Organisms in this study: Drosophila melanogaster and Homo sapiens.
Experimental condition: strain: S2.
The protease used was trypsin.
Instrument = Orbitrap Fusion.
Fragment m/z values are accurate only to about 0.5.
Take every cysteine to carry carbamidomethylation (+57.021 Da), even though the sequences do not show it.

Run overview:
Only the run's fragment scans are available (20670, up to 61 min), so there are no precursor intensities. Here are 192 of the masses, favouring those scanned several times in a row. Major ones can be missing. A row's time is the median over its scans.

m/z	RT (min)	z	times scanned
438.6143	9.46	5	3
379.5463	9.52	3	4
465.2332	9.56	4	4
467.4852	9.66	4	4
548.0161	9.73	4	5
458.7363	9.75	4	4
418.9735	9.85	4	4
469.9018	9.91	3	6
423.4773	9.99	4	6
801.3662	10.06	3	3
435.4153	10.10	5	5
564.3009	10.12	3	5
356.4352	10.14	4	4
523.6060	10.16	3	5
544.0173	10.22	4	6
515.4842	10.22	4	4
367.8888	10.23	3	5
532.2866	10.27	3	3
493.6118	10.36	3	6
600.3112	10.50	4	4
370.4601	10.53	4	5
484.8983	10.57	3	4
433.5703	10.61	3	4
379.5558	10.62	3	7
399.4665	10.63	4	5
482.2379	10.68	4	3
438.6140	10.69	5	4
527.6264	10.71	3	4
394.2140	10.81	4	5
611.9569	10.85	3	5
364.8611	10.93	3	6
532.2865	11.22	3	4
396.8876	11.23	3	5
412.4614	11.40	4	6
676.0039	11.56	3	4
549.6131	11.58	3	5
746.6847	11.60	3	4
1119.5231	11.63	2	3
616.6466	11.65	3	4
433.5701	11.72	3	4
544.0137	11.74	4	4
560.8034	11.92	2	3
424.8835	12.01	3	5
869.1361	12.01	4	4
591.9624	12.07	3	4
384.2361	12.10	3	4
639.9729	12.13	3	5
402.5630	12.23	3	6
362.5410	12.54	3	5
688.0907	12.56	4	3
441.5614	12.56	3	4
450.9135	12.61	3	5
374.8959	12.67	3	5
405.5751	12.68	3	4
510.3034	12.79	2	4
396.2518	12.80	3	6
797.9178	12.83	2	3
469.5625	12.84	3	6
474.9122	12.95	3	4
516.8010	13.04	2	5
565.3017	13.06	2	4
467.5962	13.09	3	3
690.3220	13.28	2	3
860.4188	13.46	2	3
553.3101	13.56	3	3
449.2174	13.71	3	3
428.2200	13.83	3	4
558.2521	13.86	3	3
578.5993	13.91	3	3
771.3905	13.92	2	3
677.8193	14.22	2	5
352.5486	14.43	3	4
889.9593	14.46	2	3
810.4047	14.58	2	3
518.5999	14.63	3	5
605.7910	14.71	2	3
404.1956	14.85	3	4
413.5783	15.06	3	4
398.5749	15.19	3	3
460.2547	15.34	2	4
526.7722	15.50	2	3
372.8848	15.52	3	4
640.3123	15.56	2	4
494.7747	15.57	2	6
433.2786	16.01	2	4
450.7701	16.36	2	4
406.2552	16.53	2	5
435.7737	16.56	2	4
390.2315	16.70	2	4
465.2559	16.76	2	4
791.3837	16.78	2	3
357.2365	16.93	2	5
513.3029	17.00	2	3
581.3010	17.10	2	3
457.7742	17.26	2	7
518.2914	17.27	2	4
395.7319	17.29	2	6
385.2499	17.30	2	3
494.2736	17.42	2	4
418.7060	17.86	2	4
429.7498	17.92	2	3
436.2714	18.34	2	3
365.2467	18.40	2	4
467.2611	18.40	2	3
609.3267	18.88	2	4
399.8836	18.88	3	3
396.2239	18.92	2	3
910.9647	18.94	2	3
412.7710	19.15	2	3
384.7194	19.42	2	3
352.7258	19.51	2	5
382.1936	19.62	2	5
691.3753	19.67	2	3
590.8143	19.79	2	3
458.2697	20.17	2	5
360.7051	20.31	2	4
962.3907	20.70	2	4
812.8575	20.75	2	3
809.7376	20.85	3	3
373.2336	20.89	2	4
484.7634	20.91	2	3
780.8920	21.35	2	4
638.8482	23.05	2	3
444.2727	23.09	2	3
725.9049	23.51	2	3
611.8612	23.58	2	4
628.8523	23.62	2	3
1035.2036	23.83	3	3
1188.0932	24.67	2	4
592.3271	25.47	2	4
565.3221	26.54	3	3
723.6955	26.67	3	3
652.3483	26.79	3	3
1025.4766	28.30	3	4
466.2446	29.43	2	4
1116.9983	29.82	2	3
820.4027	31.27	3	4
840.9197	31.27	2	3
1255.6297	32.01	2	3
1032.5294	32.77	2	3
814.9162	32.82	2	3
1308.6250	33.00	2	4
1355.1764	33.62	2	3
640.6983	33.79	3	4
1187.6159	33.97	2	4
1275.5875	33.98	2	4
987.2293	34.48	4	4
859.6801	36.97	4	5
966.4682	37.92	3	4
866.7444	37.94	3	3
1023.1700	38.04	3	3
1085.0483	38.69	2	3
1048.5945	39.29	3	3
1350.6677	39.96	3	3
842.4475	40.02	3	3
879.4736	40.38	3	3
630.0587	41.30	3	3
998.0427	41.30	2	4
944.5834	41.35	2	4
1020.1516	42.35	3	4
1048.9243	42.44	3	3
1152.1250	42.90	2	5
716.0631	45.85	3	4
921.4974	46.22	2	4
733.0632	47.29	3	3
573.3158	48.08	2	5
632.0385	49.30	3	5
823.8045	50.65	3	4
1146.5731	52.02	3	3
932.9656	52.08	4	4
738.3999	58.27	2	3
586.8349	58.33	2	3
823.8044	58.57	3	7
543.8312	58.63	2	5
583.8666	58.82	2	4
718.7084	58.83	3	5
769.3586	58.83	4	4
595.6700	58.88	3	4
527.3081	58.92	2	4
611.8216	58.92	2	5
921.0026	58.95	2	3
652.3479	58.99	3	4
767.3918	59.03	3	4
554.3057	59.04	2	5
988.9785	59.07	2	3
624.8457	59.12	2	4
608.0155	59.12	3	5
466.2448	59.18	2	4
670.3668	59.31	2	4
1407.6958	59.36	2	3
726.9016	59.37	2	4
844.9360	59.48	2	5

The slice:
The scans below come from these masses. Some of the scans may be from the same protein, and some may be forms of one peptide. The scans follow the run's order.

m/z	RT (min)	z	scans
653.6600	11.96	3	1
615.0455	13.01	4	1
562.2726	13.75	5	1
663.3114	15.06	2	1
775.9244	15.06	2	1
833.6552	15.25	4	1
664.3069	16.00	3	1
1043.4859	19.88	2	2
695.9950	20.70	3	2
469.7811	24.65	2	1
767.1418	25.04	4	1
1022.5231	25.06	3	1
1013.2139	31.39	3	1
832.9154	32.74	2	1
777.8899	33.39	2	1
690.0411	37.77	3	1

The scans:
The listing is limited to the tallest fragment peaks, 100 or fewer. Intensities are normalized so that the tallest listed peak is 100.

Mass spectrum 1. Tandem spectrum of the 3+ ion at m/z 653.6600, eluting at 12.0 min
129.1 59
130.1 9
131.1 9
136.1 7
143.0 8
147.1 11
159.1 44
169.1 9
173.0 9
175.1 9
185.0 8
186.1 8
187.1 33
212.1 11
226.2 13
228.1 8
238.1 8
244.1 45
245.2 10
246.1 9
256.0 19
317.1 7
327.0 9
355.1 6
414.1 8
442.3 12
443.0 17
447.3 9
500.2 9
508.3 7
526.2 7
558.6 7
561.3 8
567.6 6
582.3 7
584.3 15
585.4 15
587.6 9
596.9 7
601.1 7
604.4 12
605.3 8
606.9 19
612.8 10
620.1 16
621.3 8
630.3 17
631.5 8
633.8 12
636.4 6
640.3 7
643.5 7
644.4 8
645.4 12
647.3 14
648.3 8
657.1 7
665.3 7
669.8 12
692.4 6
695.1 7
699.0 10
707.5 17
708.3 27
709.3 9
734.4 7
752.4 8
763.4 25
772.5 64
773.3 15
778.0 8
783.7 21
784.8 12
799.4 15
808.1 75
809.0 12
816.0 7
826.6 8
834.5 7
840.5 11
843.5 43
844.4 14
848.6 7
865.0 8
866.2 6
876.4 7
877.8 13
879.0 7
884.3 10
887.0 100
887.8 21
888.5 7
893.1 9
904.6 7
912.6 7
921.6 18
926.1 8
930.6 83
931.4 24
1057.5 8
Ion assignments: 887.0 [y17^2]; 930.6 [y18^2]; 808.1 [y15^2 or b16^2]; 772.5 [y14^2]; 129.1 [y1-H2O]; 244.1 [y2]; 159.1 [a2]; 843.5 [y16^2]; 187.1 [b2]; 708.3 [y13^2]; 256.0 [b3-H2O]; 606.9 [y11^2]; 630.3 [y6]; 226.2 [y2-H2O]; 442.3 [y4]; 147.1 [y1]; 327.0 [b4-H2O or y3-H2O]; 169.1 [b2-H2O]; 631.5 [y6+i]; 665.3 [b13^2]
Hits:
#1 VSSAAESDRPVTETSPTPK (almost certain, 99%)
Protein: Titin (clone 1.14, B7Z0I8)

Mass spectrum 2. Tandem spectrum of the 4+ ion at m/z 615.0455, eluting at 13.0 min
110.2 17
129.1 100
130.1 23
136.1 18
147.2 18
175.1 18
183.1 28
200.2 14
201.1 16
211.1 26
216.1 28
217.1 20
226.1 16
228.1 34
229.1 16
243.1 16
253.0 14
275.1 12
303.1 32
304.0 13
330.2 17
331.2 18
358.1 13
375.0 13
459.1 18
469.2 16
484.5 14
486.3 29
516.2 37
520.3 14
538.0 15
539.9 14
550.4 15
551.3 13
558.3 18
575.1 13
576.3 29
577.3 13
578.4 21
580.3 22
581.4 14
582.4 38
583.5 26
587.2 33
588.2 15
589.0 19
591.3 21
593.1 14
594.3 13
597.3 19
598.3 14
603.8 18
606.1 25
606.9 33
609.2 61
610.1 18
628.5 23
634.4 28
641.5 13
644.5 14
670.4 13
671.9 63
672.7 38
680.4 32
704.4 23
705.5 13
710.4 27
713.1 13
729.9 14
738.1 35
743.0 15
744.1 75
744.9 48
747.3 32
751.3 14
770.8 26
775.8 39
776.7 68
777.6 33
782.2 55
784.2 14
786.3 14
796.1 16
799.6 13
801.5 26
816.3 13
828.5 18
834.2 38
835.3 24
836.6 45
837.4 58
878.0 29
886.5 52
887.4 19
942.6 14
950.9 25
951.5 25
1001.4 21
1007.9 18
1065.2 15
Ion assignments: 609.2 [b17^3]; 782.2 [y21^3]; 886.5 [y16^2]; 834.2 [y7]; 228.1 [b2]; 680.4 [y12^2]; 747.3 [y6]; 303.1 [y2]; 211.1 [b2-NH3]; 801.5 [y14^2]; 950.9 [y17^2]; 835.3 [y7+i]; 175.1 [y1]; 110.2 [immonium H]; 1065.2 [y19^2]; 200.2 [a2]; 816.3 [y7-H2O]
Hits:
#1 INTDLEVANKAESTHSNNSEQR (almost certain, 99%)
Protein: Titin (clone 1.14, B7Z0I8)

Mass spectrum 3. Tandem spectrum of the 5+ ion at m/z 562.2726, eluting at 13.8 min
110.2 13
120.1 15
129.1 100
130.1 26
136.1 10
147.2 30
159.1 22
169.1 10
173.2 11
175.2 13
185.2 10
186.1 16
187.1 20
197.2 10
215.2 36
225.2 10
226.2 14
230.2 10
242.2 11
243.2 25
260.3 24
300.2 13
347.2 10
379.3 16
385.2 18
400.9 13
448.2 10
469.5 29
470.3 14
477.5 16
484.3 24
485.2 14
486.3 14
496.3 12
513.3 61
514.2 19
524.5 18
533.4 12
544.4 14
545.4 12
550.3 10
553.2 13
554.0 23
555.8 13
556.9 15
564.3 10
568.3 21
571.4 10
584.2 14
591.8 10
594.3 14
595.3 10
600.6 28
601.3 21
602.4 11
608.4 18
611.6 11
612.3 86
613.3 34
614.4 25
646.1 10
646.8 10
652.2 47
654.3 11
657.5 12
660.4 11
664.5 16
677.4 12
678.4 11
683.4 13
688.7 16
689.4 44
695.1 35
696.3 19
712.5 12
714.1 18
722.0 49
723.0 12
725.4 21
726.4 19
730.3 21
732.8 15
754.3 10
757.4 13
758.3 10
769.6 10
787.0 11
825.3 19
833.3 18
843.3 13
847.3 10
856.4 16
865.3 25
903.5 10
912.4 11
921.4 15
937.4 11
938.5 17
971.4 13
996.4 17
Ion assignments: 129.1 [y1-H2O]; 612.3 [b6]; 513.3 [b5]; 652.2 [y17^3]; 613.3 [b6+i]; 147.2 [y1]; 484.3 [y4]; 260.3 [y2]; 725.4 [b7]; 730.3 [y13^2]; 514.2 [b5+i]; 856.4 [y15^2]; 594.3 [b6-H2O]; 226.2 [b2]; 843.3 [y7]; 971.4 [y8]; 242.2 [y2-H2O]; 347.2 [y3]
Hits:
#1 KPSAEVLEIEDHGSDTKQEDDHSIK (almost certain, 99%)
Protein: Titin (clone 1.14, B7Z0I8)

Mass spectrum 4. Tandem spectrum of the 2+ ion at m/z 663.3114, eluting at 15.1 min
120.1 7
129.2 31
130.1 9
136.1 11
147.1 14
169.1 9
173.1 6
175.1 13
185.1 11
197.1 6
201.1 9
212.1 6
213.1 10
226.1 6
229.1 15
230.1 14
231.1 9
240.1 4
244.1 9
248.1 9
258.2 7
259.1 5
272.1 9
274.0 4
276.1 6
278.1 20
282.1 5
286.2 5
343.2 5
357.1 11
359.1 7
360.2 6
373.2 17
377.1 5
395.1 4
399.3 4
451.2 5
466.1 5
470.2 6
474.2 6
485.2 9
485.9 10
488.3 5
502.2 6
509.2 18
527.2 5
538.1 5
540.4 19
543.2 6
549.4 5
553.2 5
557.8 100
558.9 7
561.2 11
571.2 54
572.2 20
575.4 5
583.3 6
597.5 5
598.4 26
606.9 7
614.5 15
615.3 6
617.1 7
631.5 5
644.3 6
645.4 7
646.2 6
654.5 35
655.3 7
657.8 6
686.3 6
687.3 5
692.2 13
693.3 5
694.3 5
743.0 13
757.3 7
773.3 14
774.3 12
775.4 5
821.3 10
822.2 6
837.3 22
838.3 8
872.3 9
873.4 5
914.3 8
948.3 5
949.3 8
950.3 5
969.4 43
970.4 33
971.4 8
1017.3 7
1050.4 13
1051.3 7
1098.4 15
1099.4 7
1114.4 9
Ion assignments: 654.5 [prec-H2O^2]; 373.2 [y3]; 692.2 [y6]; 175.1 [y1]; 1050.4 [y9 or b9]; 561.2 [y5]; 821.3 [y7]; 248.1 [a2]; 949.3 [y8]; 617.1 [b5-NH3]; 120.1 [immonium F]; 359.1 [b3-H2O]; 822.2 [y7+i]; 474.2 [y4]; 543.2 [y5-H2O]; 377.1 [b3]; 693.3 [y6+i]; 950.3 [y8+i]
Hits:
#1 QFTQEMSTPTR (highly likely, 90%)
Protein: Titin (clone 1.14, B7Z0I8)

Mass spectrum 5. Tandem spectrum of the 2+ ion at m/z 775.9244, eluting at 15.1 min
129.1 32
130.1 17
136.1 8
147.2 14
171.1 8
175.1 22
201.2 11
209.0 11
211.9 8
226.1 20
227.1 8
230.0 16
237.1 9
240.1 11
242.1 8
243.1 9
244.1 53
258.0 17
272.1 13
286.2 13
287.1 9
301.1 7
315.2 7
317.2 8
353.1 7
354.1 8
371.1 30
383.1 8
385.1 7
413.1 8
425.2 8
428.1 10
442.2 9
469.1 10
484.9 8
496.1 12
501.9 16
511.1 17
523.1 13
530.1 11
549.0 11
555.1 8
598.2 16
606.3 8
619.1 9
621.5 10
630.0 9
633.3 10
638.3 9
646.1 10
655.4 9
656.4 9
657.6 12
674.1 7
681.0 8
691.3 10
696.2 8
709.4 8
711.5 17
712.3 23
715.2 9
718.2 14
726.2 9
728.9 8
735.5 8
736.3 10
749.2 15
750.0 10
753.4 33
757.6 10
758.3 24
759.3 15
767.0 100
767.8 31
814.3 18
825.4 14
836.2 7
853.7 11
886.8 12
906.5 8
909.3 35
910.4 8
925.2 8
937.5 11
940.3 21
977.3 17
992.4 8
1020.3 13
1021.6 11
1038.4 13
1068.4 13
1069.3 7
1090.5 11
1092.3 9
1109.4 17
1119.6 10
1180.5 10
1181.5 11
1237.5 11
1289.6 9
Ion assignments: 767.0 [prec-H2O^2]; 244.1 [y2]; 129.1 [y1-H2O]; 767.8 [prec-NH3^2]; 226.1 [b2]; 749.2 [b7]; 147.2 [y1]; 209.0 [b2-NH3]; 530.1 [b5-NH3]; 1119.6 [b11]; 1289.6 [b13-H2O]; 136.1 [immonium Y]; 836.2 [b8]
Hits:
#1 KPGYTTTSLAVSTPK (almost certain, 99%)
Protein: Titin (clone 1.14, B7Z0I8)

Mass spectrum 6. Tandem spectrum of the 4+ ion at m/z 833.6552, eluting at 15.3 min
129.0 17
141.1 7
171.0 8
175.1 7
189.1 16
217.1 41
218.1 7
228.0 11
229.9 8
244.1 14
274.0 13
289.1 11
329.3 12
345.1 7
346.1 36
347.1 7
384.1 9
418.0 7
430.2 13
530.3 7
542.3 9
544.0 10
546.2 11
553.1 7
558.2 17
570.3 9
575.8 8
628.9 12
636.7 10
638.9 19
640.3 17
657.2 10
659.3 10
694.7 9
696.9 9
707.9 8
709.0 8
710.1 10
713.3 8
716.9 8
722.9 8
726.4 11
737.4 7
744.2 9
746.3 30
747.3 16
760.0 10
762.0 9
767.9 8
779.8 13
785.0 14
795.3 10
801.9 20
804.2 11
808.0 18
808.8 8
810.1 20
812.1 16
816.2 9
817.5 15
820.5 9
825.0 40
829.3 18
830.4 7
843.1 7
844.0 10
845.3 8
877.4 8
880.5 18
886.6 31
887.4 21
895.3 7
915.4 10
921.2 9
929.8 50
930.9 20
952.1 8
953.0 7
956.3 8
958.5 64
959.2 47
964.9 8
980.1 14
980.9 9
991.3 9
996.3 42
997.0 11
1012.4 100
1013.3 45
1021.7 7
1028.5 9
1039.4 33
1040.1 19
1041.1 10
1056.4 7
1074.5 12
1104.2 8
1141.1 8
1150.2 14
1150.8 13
Ion assignments: 958.5 [y27^3]; 996.3 [y28^3]; 217.1 [b2]; 825.0 [b23^3]; 346.1 [b3]; 1039.4 [y29^3]; 886.6 [y25^3 or y17^2]; 808.0 [y15^2]; 829.3 [prec-H2O^4]; 129.0 [y1-H2O]; 189.1 [a2]; 980.1 [y19^2]; 1150.2 [y22^2]; 244.1 [y2]; 546.2 [b5]; 804.2 [b7]; 657.2 [b6-H2O]; 877.4 [a8]; 1141.1 [y22-H2O^2]; 1056.4 [y10]; 345.1 [y3]
Hits:
#1 SEELSEETKPDKVSSAAESDRPVTETSPTPK (almost certain, 99%)
Protein: Titin (clone 1.14, B7Z0I8)

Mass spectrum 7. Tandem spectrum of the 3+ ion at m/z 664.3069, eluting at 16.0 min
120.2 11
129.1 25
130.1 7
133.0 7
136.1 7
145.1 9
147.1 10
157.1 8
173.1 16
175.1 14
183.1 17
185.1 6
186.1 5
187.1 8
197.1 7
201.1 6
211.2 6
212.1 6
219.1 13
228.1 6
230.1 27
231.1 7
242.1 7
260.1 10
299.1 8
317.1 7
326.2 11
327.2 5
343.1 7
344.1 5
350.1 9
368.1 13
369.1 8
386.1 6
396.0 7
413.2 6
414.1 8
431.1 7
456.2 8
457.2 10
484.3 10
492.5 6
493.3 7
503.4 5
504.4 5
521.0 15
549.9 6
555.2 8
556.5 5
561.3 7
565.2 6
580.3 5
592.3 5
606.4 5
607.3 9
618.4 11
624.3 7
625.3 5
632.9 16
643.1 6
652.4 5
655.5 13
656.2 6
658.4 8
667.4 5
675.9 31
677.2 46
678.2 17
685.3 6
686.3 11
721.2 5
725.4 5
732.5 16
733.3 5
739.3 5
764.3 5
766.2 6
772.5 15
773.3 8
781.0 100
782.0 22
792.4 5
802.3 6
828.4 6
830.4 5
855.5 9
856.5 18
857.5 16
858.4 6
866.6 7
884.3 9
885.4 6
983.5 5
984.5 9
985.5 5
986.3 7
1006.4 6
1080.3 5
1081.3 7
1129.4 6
Ion assignments: 781.0 [y13^2]; 677.2 [y5]; 675.9 [y11^2]; 678.2 [y5+i]; 732.5 [y12^2]; 521.0 [y13^3]; 175.1 [y1]; 618.4 [y10^2]; 484.3 [b10-H2O^2]; 260.1 [b3]; 145.1 [b2]; 299.1 [b4-H2O]; 414.1 [b5-NH3]; 136.1 [immonium Y]; 561.3 [y9^2]; 431.1 [b5]; 624.3 [b7-NH3]; 242.1 [b3-H2O]; 866.6 [y15^2]; 317.1 [b4]; 1006.4 [y8]; 580.3 [y4]; 739.3 [b8-NH3]
Hits:
#1 SGDGNPIDNDNSKPYIER (almost certain, 99%)
Protein: Titin (clone 1.14, B7Z0I8)

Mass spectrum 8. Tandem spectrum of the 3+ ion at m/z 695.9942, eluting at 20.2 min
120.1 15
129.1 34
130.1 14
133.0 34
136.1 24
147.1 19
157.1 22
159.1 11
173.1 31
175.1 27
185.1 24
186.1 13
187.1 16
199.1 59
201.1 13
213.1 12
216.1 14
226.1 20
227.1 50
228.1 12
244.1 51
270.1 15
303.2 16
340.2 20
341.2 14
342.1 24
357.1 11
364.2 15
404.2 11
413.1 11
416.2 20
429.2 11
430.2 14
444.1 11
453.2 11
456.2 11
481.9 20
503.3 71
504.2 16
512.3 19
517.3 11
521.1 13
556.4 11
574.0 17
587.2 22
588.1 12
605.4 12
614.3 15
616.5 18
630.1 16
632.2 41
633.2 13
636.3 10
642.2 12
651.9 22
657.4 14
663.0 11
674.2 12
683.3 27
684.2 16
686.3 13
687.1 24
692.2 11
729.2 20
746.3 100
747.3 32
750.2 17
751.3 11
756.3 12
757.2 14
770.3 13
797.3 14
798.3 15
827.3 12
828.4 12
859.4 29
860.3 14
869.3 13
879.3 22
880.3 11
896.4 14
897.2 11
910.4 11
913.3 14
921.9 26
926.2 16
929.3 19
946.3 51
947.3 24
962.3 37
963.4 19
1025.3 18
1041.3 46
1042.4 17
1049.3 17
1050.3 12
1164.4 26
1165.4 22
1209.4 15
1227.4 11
Ion assignments: 746.3 [y6]; 503.3 [y4]; 946.3 [y8]; 244.1 [b2]; 1041.3 [b9]; 632.2 [y5]; 747.3 [y6+i]; 859.4 [y7]; 175.1 [y1]; 921.9 [y16^2]; 947.3 [y8+i]; 416.2 [y3]; 1042.4 [b9+i]; 303.2 [y2]; 926.2 [b8]; 504.2 [y4+i]; 860.3 [y7+i]; 797.3 [b7]; 770.3 [y13^2]; 521.1 [b9^2]; 633.2 [y5+i]; 1227.4 [b11]
Hits:
#1 DQSESHLEDVSLNESIQR (almost certain, 99%)
Protein: Titin (clone 1.14, B7Z0I8)

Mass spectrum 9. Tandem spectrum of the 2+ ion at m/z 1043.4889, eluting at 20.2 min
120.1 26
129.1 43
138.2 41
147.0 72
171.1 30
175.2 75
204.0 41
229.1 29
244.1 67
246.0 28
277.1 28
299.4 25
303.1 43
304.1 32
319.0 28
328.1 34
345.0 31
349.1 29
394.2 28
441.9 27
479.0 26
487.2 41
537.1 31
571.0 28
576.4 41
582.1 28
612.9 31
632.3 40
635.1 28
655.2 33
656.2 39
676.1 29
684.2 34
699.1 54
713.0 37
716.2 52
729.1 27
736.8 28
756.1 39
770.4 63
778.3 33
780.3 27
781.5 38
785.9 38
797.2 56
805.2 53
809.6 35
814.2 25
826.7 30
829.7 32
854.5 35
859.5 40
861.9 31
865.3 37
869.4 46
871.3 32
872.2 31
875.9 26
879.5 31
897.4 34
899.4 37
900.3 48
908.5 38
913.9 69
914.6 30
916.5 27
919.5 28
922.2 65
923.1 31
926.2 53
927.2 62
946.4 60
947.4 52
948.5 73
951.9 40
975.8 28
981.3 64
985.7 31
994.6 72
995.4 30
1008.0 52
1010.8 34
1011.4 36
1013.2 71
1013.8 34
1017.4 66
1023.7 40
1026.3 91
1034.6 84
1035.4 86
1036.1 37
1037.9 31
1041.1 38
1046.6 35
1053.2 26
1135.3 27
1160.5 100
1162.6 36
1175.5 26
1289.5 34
The same neutral mass as scan 8, at another charge and at about the same time. Recurring here: scan 8's b7, b8, y1, y5, y7, y8, y13^2 and y16^2.
Ion assignments: 1160.5 [y10]; 1034.6 [prec-H2O^2]; 175.2 [y1]; 244.1 [b2]; 922.2 [y16^2]; 770.4 [y13^2]; 946.4 [y8]; 797.2 [b7]; 926.2 [b8]; 303.1 [y2 or a3]; 859.5 [y7]; 632.3 [y5]; 684.2 [b6]; 1289.5 [y11]; 441.9 [b4-H2O]; 780.3 [b7-NH3]; 814.2 [y14^2]
Hits:
#1 DQSESHLEDVSLNESIQR (almost certain, 99%)
Protein: Titin (clone 1.14, B7Z0I8)

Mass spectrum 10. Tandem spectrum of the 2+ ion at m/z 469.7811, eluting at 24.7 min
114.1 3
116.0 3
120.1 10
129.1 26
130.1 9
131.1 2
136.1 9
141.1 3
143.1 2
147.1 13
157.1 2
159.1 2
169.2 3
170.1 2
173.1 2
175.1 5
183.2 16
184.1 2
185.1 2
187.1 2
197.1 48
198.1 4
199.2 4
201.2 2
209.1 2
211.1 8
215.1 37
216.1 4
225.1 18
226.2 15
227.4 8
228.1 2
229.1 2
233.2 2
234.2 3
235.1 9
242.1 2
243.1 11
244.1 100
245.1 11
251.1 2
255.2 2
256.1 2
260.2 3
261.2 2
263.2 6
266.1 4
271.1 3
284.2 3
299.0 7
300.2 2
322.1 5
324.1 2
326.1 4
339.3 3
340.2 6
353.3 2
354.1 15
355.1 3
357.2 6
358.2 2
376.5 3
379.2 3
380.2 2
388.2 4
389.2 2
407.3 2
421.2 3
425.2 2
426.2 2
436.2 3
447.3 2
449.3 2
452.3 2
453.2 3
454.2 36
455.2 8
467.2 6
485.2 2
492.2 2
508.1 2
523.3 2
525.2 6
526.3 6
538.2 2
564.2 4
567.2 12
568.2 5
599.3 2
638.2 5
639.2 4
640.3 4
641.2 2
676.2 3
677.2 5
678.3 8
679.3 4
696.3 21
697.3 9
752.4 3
Ion assignments: 244.1 [y2]; 215.1 [a2]; 454.2 [y4]; 129.1 [y1-H2O]; 696.3 [y6]; 225.1 [b2-H2O]; 354.1 [b3-H2O]; 147.1 [y1]; 567.2 [y5]; 243.1 [b2]; 697.3 [y6+i]; 455.2 [y4+i]; 357.2 [y3]; 467.2 [b4-H2O]; 568.2 [y5+i]; 355.1 [b3-H2O+i]; 485.2 [b4]; 358.2 [y3+i]
Hits:
#1 EIELPIPK (almost certain, 99%)
Protein: Titin (clone 1.14, B7Z0I8)

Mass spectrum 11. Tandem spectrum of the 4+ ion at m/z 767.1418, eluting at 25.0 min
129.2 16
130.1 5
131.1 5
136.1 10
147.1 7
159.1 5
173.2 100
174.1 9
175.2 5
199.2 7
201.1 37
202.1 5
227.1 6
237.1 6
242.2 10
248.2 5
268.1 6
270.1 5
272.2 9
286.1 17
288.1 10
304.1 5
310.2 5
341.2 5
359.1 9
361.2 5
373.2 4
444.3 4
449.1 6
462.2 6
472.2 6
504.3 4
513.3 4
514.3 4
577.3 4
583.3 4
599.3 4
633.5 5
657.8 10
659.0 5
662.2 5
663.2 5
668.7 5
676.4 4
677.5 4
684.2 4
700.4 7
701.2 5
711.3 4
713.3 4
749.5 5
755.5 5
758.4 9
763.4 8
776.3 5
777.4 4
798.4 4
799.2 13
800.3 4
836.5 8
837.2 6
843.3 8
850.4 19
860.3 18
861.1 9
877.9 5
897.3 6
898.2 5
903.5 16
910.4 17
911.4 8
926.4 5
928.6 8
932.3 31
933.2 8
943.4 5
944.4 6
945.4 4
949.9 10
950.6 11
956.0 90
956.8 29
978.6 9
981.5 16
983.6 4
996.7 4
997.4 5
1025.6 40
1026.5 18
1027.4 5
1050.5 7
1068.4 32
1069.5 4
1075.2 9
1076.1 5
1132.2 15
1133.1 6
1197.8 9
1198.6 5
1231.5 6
Ion assignments: 173.2 [a2]; 956.0 [y28^3]; 1025.6 [y9 or y20^2]; 201.1 [b2]; 932.3 [y27^3]; 860.3 [y25^3]; 910.4 [y8]; 129.2 [y1-H2O]; 903.5 [y26^3]; 1132.2 [y22^2]; 136.1 [immonium Y]; 359.1 [b4]; 1197.8 [y23^2]; 272.2 [b3]; 1075.2 [y21^2]; 836.5 [y24^3]; 928.6 [y18^2]; 911.4 [y8+i]; 700.4 [y6]; 147.1 [y1]; 877.9 [y17^2]; 310.2 [y2]; 341.2 [b4-H2O]; 599.3 [y5]
Hits:
#1 TVASEALMNVGHTATASASLKDPLTSTTYK (almost certain, 99%)
Protein: a variant or close relative of Titin (clone 1.14, B7Z0I8)

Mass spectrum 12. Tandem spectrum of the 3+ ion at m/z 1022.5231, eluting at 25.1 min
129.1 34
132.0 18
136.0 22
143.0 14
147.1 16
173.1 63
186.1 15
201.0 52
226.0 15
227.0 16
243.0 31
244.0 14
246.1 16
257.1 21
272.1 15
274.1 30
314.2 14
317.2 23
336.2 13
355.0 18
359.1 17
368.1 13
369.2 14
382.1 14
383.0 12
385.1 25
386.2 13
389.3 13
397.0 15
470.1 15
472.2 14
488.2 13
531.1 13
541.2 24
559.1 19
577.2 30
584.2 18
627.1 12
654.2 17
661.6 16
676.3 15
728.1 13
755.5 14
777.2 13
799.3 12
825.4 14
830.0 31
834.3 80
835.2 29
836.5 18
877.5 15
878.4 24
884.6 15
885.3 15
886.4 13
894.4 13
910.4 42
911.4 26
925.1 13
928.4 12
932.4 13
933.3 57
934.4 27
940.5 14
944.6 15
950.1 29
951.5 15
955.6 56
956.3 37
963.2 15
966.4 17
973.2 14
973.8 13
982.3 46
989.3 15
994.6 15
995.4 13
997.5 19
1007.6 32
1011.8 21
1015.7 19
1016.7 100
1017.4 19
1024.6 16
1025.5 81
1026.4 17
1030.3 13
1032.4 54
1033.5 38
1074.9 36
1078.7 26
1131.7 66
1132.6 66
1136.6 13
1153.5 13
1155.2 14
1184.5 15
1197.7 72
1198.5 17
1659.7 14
The same neutral mass as scan 11, in a different charge state and at about the same time. The peaks in common include that scan's b4, y1, y8, y17^2, y18^2, y21^2, y23^2 and y27^3.
Ion assignments: 1016.7 [prec-H2O^3]; 1025.5 [y9]; 1197.7 [y23^2]; 173.1 [a2]; 201.0 [b2]; 910.4 [y8]; 1074.9 [y21^2]; 129.1 [y1-H2O]; 911.4 [y8+i]; 1078.7 [b22^2]; 878.4 [y17^2]; 541.2 [b6-H2O]; 136.0 [immonium Y]; 559.1 [b6]; 1026.4 [y9+i]; 359.1 [b4]; 654.2 [b7-H2O]; 147.1 [y1]; 272.1 [b3]; 470.1 [b5-H2O]; 488.2 [b5]; 1153.5 [y10]; 932.4 [y27^3]; 1136.6 [y10-NH3]; 928.4 [y18^2]
Hits:
#1 TVASEALMNVGHTATASASLKDPLTSTTYK (almost certain, 99%)
Protein: a variant or close relative of Titin (clone 1.14, B7Z0I8)

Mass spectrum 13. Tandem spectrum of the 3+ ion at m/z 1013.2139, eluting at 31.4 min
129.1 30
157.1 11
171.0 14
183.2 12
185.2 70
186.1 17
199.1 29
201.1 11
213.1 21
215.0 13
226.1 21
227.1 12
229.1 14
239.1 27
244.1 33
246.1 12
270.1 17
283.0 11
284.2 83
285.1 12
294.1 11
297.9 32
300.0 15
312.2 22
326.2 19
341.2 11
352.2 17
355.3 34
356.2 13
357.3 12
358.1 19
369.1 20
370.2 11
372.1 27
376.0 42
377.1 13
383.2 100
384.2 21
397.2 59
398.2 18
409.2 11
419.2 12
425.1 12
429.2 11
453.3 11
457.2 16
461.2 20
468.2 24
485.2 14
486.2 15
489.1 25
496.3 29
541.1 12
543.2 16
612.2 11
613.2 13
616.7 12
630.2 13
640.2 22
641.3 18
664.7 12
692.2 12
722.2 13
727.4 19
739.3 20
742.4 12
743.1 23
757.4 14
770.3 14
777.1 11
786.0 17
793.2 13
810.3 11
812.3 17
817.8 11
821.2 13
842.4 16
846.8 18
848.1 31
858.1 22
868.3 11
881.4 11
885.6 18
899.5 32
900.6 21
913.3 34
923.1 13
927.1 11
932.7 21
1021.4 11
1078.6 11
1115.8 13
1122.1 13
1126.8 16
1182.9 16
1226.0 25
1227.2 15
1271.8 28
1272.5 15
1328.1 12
Ion assignments: 383.2 [b4]; 284.2 [b3]; 185.2 [b2]; 913.3 [y8]; 244.1 [y2]; 848.1 [y23^3]; 129.1 [y1-H2O]; 496.3 [b5]; 1271.8 [y23^2]; 372.1 [y3]; 384.2 [b4+i]; 226.1 [y2-H2O]; 727.4 [y6]; 786.0 [y14^2]; 842.4 [y7]; 485.2 [y4]; 1122.1 [y20^2]; 1328.1 [y24^2]; 157.1 [a2]; 1078.6 [y19^2]; 1021.4 [y18^2]
Hits:
#1 LAVVLPTTSNEIDNTNTEIVADLEIKPK (almost certain, 99%)
Protein: Titin (clone 1.14, B7Z0I8)

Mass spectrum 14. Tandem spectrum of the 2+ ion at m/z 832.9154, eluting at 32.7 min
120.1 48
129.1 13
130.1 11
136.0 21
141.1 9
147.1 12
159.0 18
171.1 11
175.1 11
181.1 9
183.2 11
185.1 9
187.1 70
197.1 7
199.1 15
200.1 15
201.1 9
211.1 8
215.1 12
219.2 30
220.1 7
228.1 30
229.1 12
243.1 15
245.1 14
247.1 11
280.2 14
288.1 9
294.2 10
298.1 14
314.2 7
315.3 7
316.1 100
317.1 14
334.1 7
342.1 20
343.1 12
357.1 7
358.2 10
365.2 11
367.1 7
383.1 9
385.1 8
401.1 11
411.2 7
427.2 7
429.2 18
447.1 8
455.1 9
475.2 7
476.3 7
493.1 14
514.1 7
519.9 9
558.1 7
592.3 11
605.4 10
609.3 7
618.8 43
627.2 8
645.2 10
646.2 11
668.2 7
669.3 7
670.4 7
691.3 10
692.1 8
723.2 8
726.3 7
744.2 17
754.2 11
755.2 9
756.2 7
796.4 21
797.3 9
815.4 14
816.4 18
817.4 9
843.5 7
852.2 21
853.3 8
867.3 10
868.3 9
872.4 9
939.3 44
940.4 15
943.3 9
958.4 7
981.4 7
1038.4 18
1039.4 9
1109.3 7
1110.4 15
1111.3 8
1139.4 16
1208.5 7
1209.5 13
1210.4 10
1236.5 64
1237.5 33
Ion assignments: 316.1 [b3]; 187.1 [b2]; 1236.5 [y11]; 120.1 [immonium F]; 939.3 [y8]; 618.8 [y11^2]; 1237.5 [y11+i]; 852.2 [y7]; 429.2 [b4]; 159.0 [a2]; 1038.4 [y9]; 1139.4 [y10]; 940.4 [y8+i]; 298.1 [b3-H2O]; 493.1 [y4]; 147.1 [y1]; 365.2 [y3]; 592.3 [y5]; 401.1 [a4]; 294.2 [y2]; 288.1 [a3]; 519.9 [y9^2]; 1039.4 [y9+i]; 723.2 [y6]; 853.3 [y7+i]; 627.2 [b6]; 726.3 [b7]; 411.2 [b4-H2O]; 475.2 [y4-H2O]; 609.3 [b6-H2O]
Hits:
#1 ADELPTVSEMVQAFK (almost certain, 99%)
Protein: Titin (clone 1.14, B7Z0I8)

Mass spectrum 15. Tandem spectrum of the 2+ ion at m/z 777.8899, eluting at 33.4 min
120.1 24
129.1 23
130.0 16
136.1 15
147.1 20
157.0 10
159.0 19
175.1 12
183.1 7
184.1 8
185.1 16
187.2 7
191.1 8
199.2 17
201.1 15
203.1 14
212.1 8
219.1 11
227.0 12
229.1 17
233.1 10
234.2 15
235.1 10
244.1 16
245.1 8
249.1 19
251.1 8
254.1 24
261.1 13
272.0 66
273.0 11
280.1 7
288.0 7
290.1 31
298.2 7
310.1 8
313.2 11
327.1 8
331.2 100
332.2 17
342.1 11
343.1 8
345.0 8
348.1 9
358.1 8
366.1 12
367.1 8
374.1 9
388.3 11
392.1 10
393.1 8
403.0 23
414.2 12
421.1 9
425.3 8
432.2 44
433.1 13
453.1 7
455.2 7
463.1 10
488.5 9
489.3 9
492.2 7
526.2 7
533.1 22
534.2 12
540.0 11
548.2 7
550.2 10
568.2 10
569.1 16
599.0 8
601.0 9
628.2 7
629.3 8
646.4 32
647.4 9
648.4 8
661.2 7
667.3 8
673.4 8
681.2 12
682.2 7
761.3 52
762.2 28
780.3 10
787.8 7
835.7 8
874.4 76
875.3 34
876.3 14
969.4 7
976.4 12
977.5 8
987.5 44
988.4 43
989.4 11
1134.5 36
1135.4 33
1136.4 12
Ion assignments: 331.2 [y3]; 874.4 [y8]; 272.0 [b3-H2O]; 761.3 [y7]; 987.5 [y9]; 432.2 [y4]; 1134.5 [y10]; 875.3 [y8+i]; 1135.4 [y10+i]; 646.4 [y6]; 290.1 [b3]; 762.2 [y7+i]; 120.1 [immonium F]; 403.0 [b4-H2O]; 129.1 [y1-H2O]; 533.1 [y5]; 147.1 [y1]; 234.2 [y2]; 203.1 [b2]; 433.1 [y4+i]; 681.2 [b6]; 414.2 [y4-H2O]; 175.1 [a2]; 313.2 [y3-H2O]; 568.2 [b5]; 550.2 [b5-H2O]; 421.1 [b4]; 647.4 [y6+i]; 629.3 [y6-NH3]; 682.2 [b6+i]; 969.4 [y9-H2O]; 628.2 [y6-H2O]
Hits:
#1 DSSMFLIDLTTPSK (almost certain, 99%)
Protein: Titin (clone 1.14, B7Z0I8)

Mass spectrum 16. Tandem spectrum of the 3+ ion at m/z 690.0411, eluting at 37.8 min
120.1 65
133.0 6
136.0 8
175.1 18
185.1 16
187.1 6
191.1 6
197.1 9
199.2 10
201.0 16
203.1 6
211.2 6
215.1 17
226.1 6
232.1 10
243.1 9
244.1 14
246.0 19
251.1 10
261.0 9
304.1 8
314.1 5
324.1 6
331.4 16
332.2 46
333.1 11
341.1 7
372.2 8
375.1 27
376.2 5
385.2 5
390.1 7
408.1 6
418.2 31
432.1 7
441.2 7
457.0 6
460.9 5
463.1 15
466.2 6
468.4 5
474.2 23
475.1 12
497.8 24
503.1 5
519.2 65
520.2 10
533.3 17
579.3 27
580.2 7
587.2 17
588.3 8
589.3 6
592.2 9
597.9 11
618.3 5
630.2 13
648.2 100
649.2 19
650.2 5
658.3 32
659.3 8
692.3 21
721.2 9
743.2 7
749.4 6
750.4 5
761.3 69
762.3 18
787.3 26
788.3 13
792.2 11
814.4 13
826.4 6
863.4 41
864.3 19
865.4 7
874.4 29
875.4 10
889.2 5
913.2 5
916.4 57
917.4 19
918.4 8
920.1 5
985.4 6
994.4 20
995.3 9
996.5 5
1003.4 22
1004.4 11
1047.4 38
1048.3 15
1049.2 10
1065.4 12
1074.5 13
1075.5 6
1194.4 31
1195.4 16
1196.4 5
Ion assignments: 648.2 [y6]; 761.3 [y7]; 519.2 [y5]; 863.4 [b9]; 1194.4 [b12]; 418.2 [y4]; 874.4 [y8]; 579.3 [b6]; 497.8 [b10^2]; 1003.4 [y9]; 692.3 [b7]; 994.4 [b10]; 649.2 [y6+i]; 864.3 [b9+i]; 175.1 [y1]; 762.3 [y7+i]; 533.3 [b11^2]; 1195.4 [b12+i]; 630.2 [y6-H2O]; 1074.5 [y10]; 1065.4 [b11]; 597.9 [b12^2]; 1004.4 [y9+i]; 232.1 [y2]; 875.4 [y8+i]; 520.2 [y5+i]; 995.3 [b10+i]; 580.2 [b6+i]; 341.1 [a4]; 743.2 [y7-H2O]; 1075.5 [y10+i]; 749.4 [b8]; 985.4 [y9-H2O]; 466.2 [b5]; 211.2 [b2]; 314.1 [y3-NH3]
Hits:
#1 IPASPIIGNMAELLETSVGR (almost certain, 98%)
Protein: Titin (clone 1.14, B7Z0I8)

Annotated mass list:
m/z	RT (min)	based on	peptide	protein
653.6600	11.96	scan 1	VSSAAESDRPVTETSPTPK	clone 1.14
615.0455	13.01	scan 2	INTDLEVANKAESTHSNNSEQR	clone 1.14
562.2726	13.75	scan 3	KPSAEVLEIEDHGSDTKQEDDHSIK	clone 1.14
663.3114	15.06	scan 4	QFTQEMSTPTR	clone 1.14
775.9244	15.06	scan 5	KPGYTTTSLAVSTPK	clone 1.14
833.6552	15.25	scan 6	SEELSEETKPDKVSSAAESDRPVTETSPTPK	clone 1.14
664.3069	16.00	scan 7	SGDGNPIDNDNSKPYIER	clone 1.14
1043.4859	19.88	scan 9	DQSESHLEDVSLNESIQR	clone 1.14
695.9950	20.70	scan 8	DQSESHLEDVSLNESIQR	clone 1.14
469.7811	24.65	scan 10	EIELPIPK	clone 1.14
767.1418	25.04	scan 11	TVASEALMNVGHTATASASLKDPLTSTTYK	a variant or close relative of clone 1.14
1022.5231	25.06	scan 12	TVASEALMNVGHTATASASLKDPLTSTTYK	a variant or close relative of clone 1.14
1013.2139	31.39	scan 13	LAVVLPTTSNEIDNTNTEIVADLEIKPK	clone 1.14
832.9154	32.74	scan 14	ADELPTVSEMVQAFK	clone 1.14
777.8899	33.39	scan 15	DSSMFLIDLTTPSK	clone 1.14
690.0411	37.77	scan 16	IPASPIIGNMAELLETSVGR	clone 1.14

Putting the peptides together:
- Scans 1, 2, 3, 4, 5, 6, 7, 8, 9, 10, 11, 12, 13, 14, 15 and 16: 14 peptides of Titin (clone 1.14, B7Z0I8) or of its close relatives.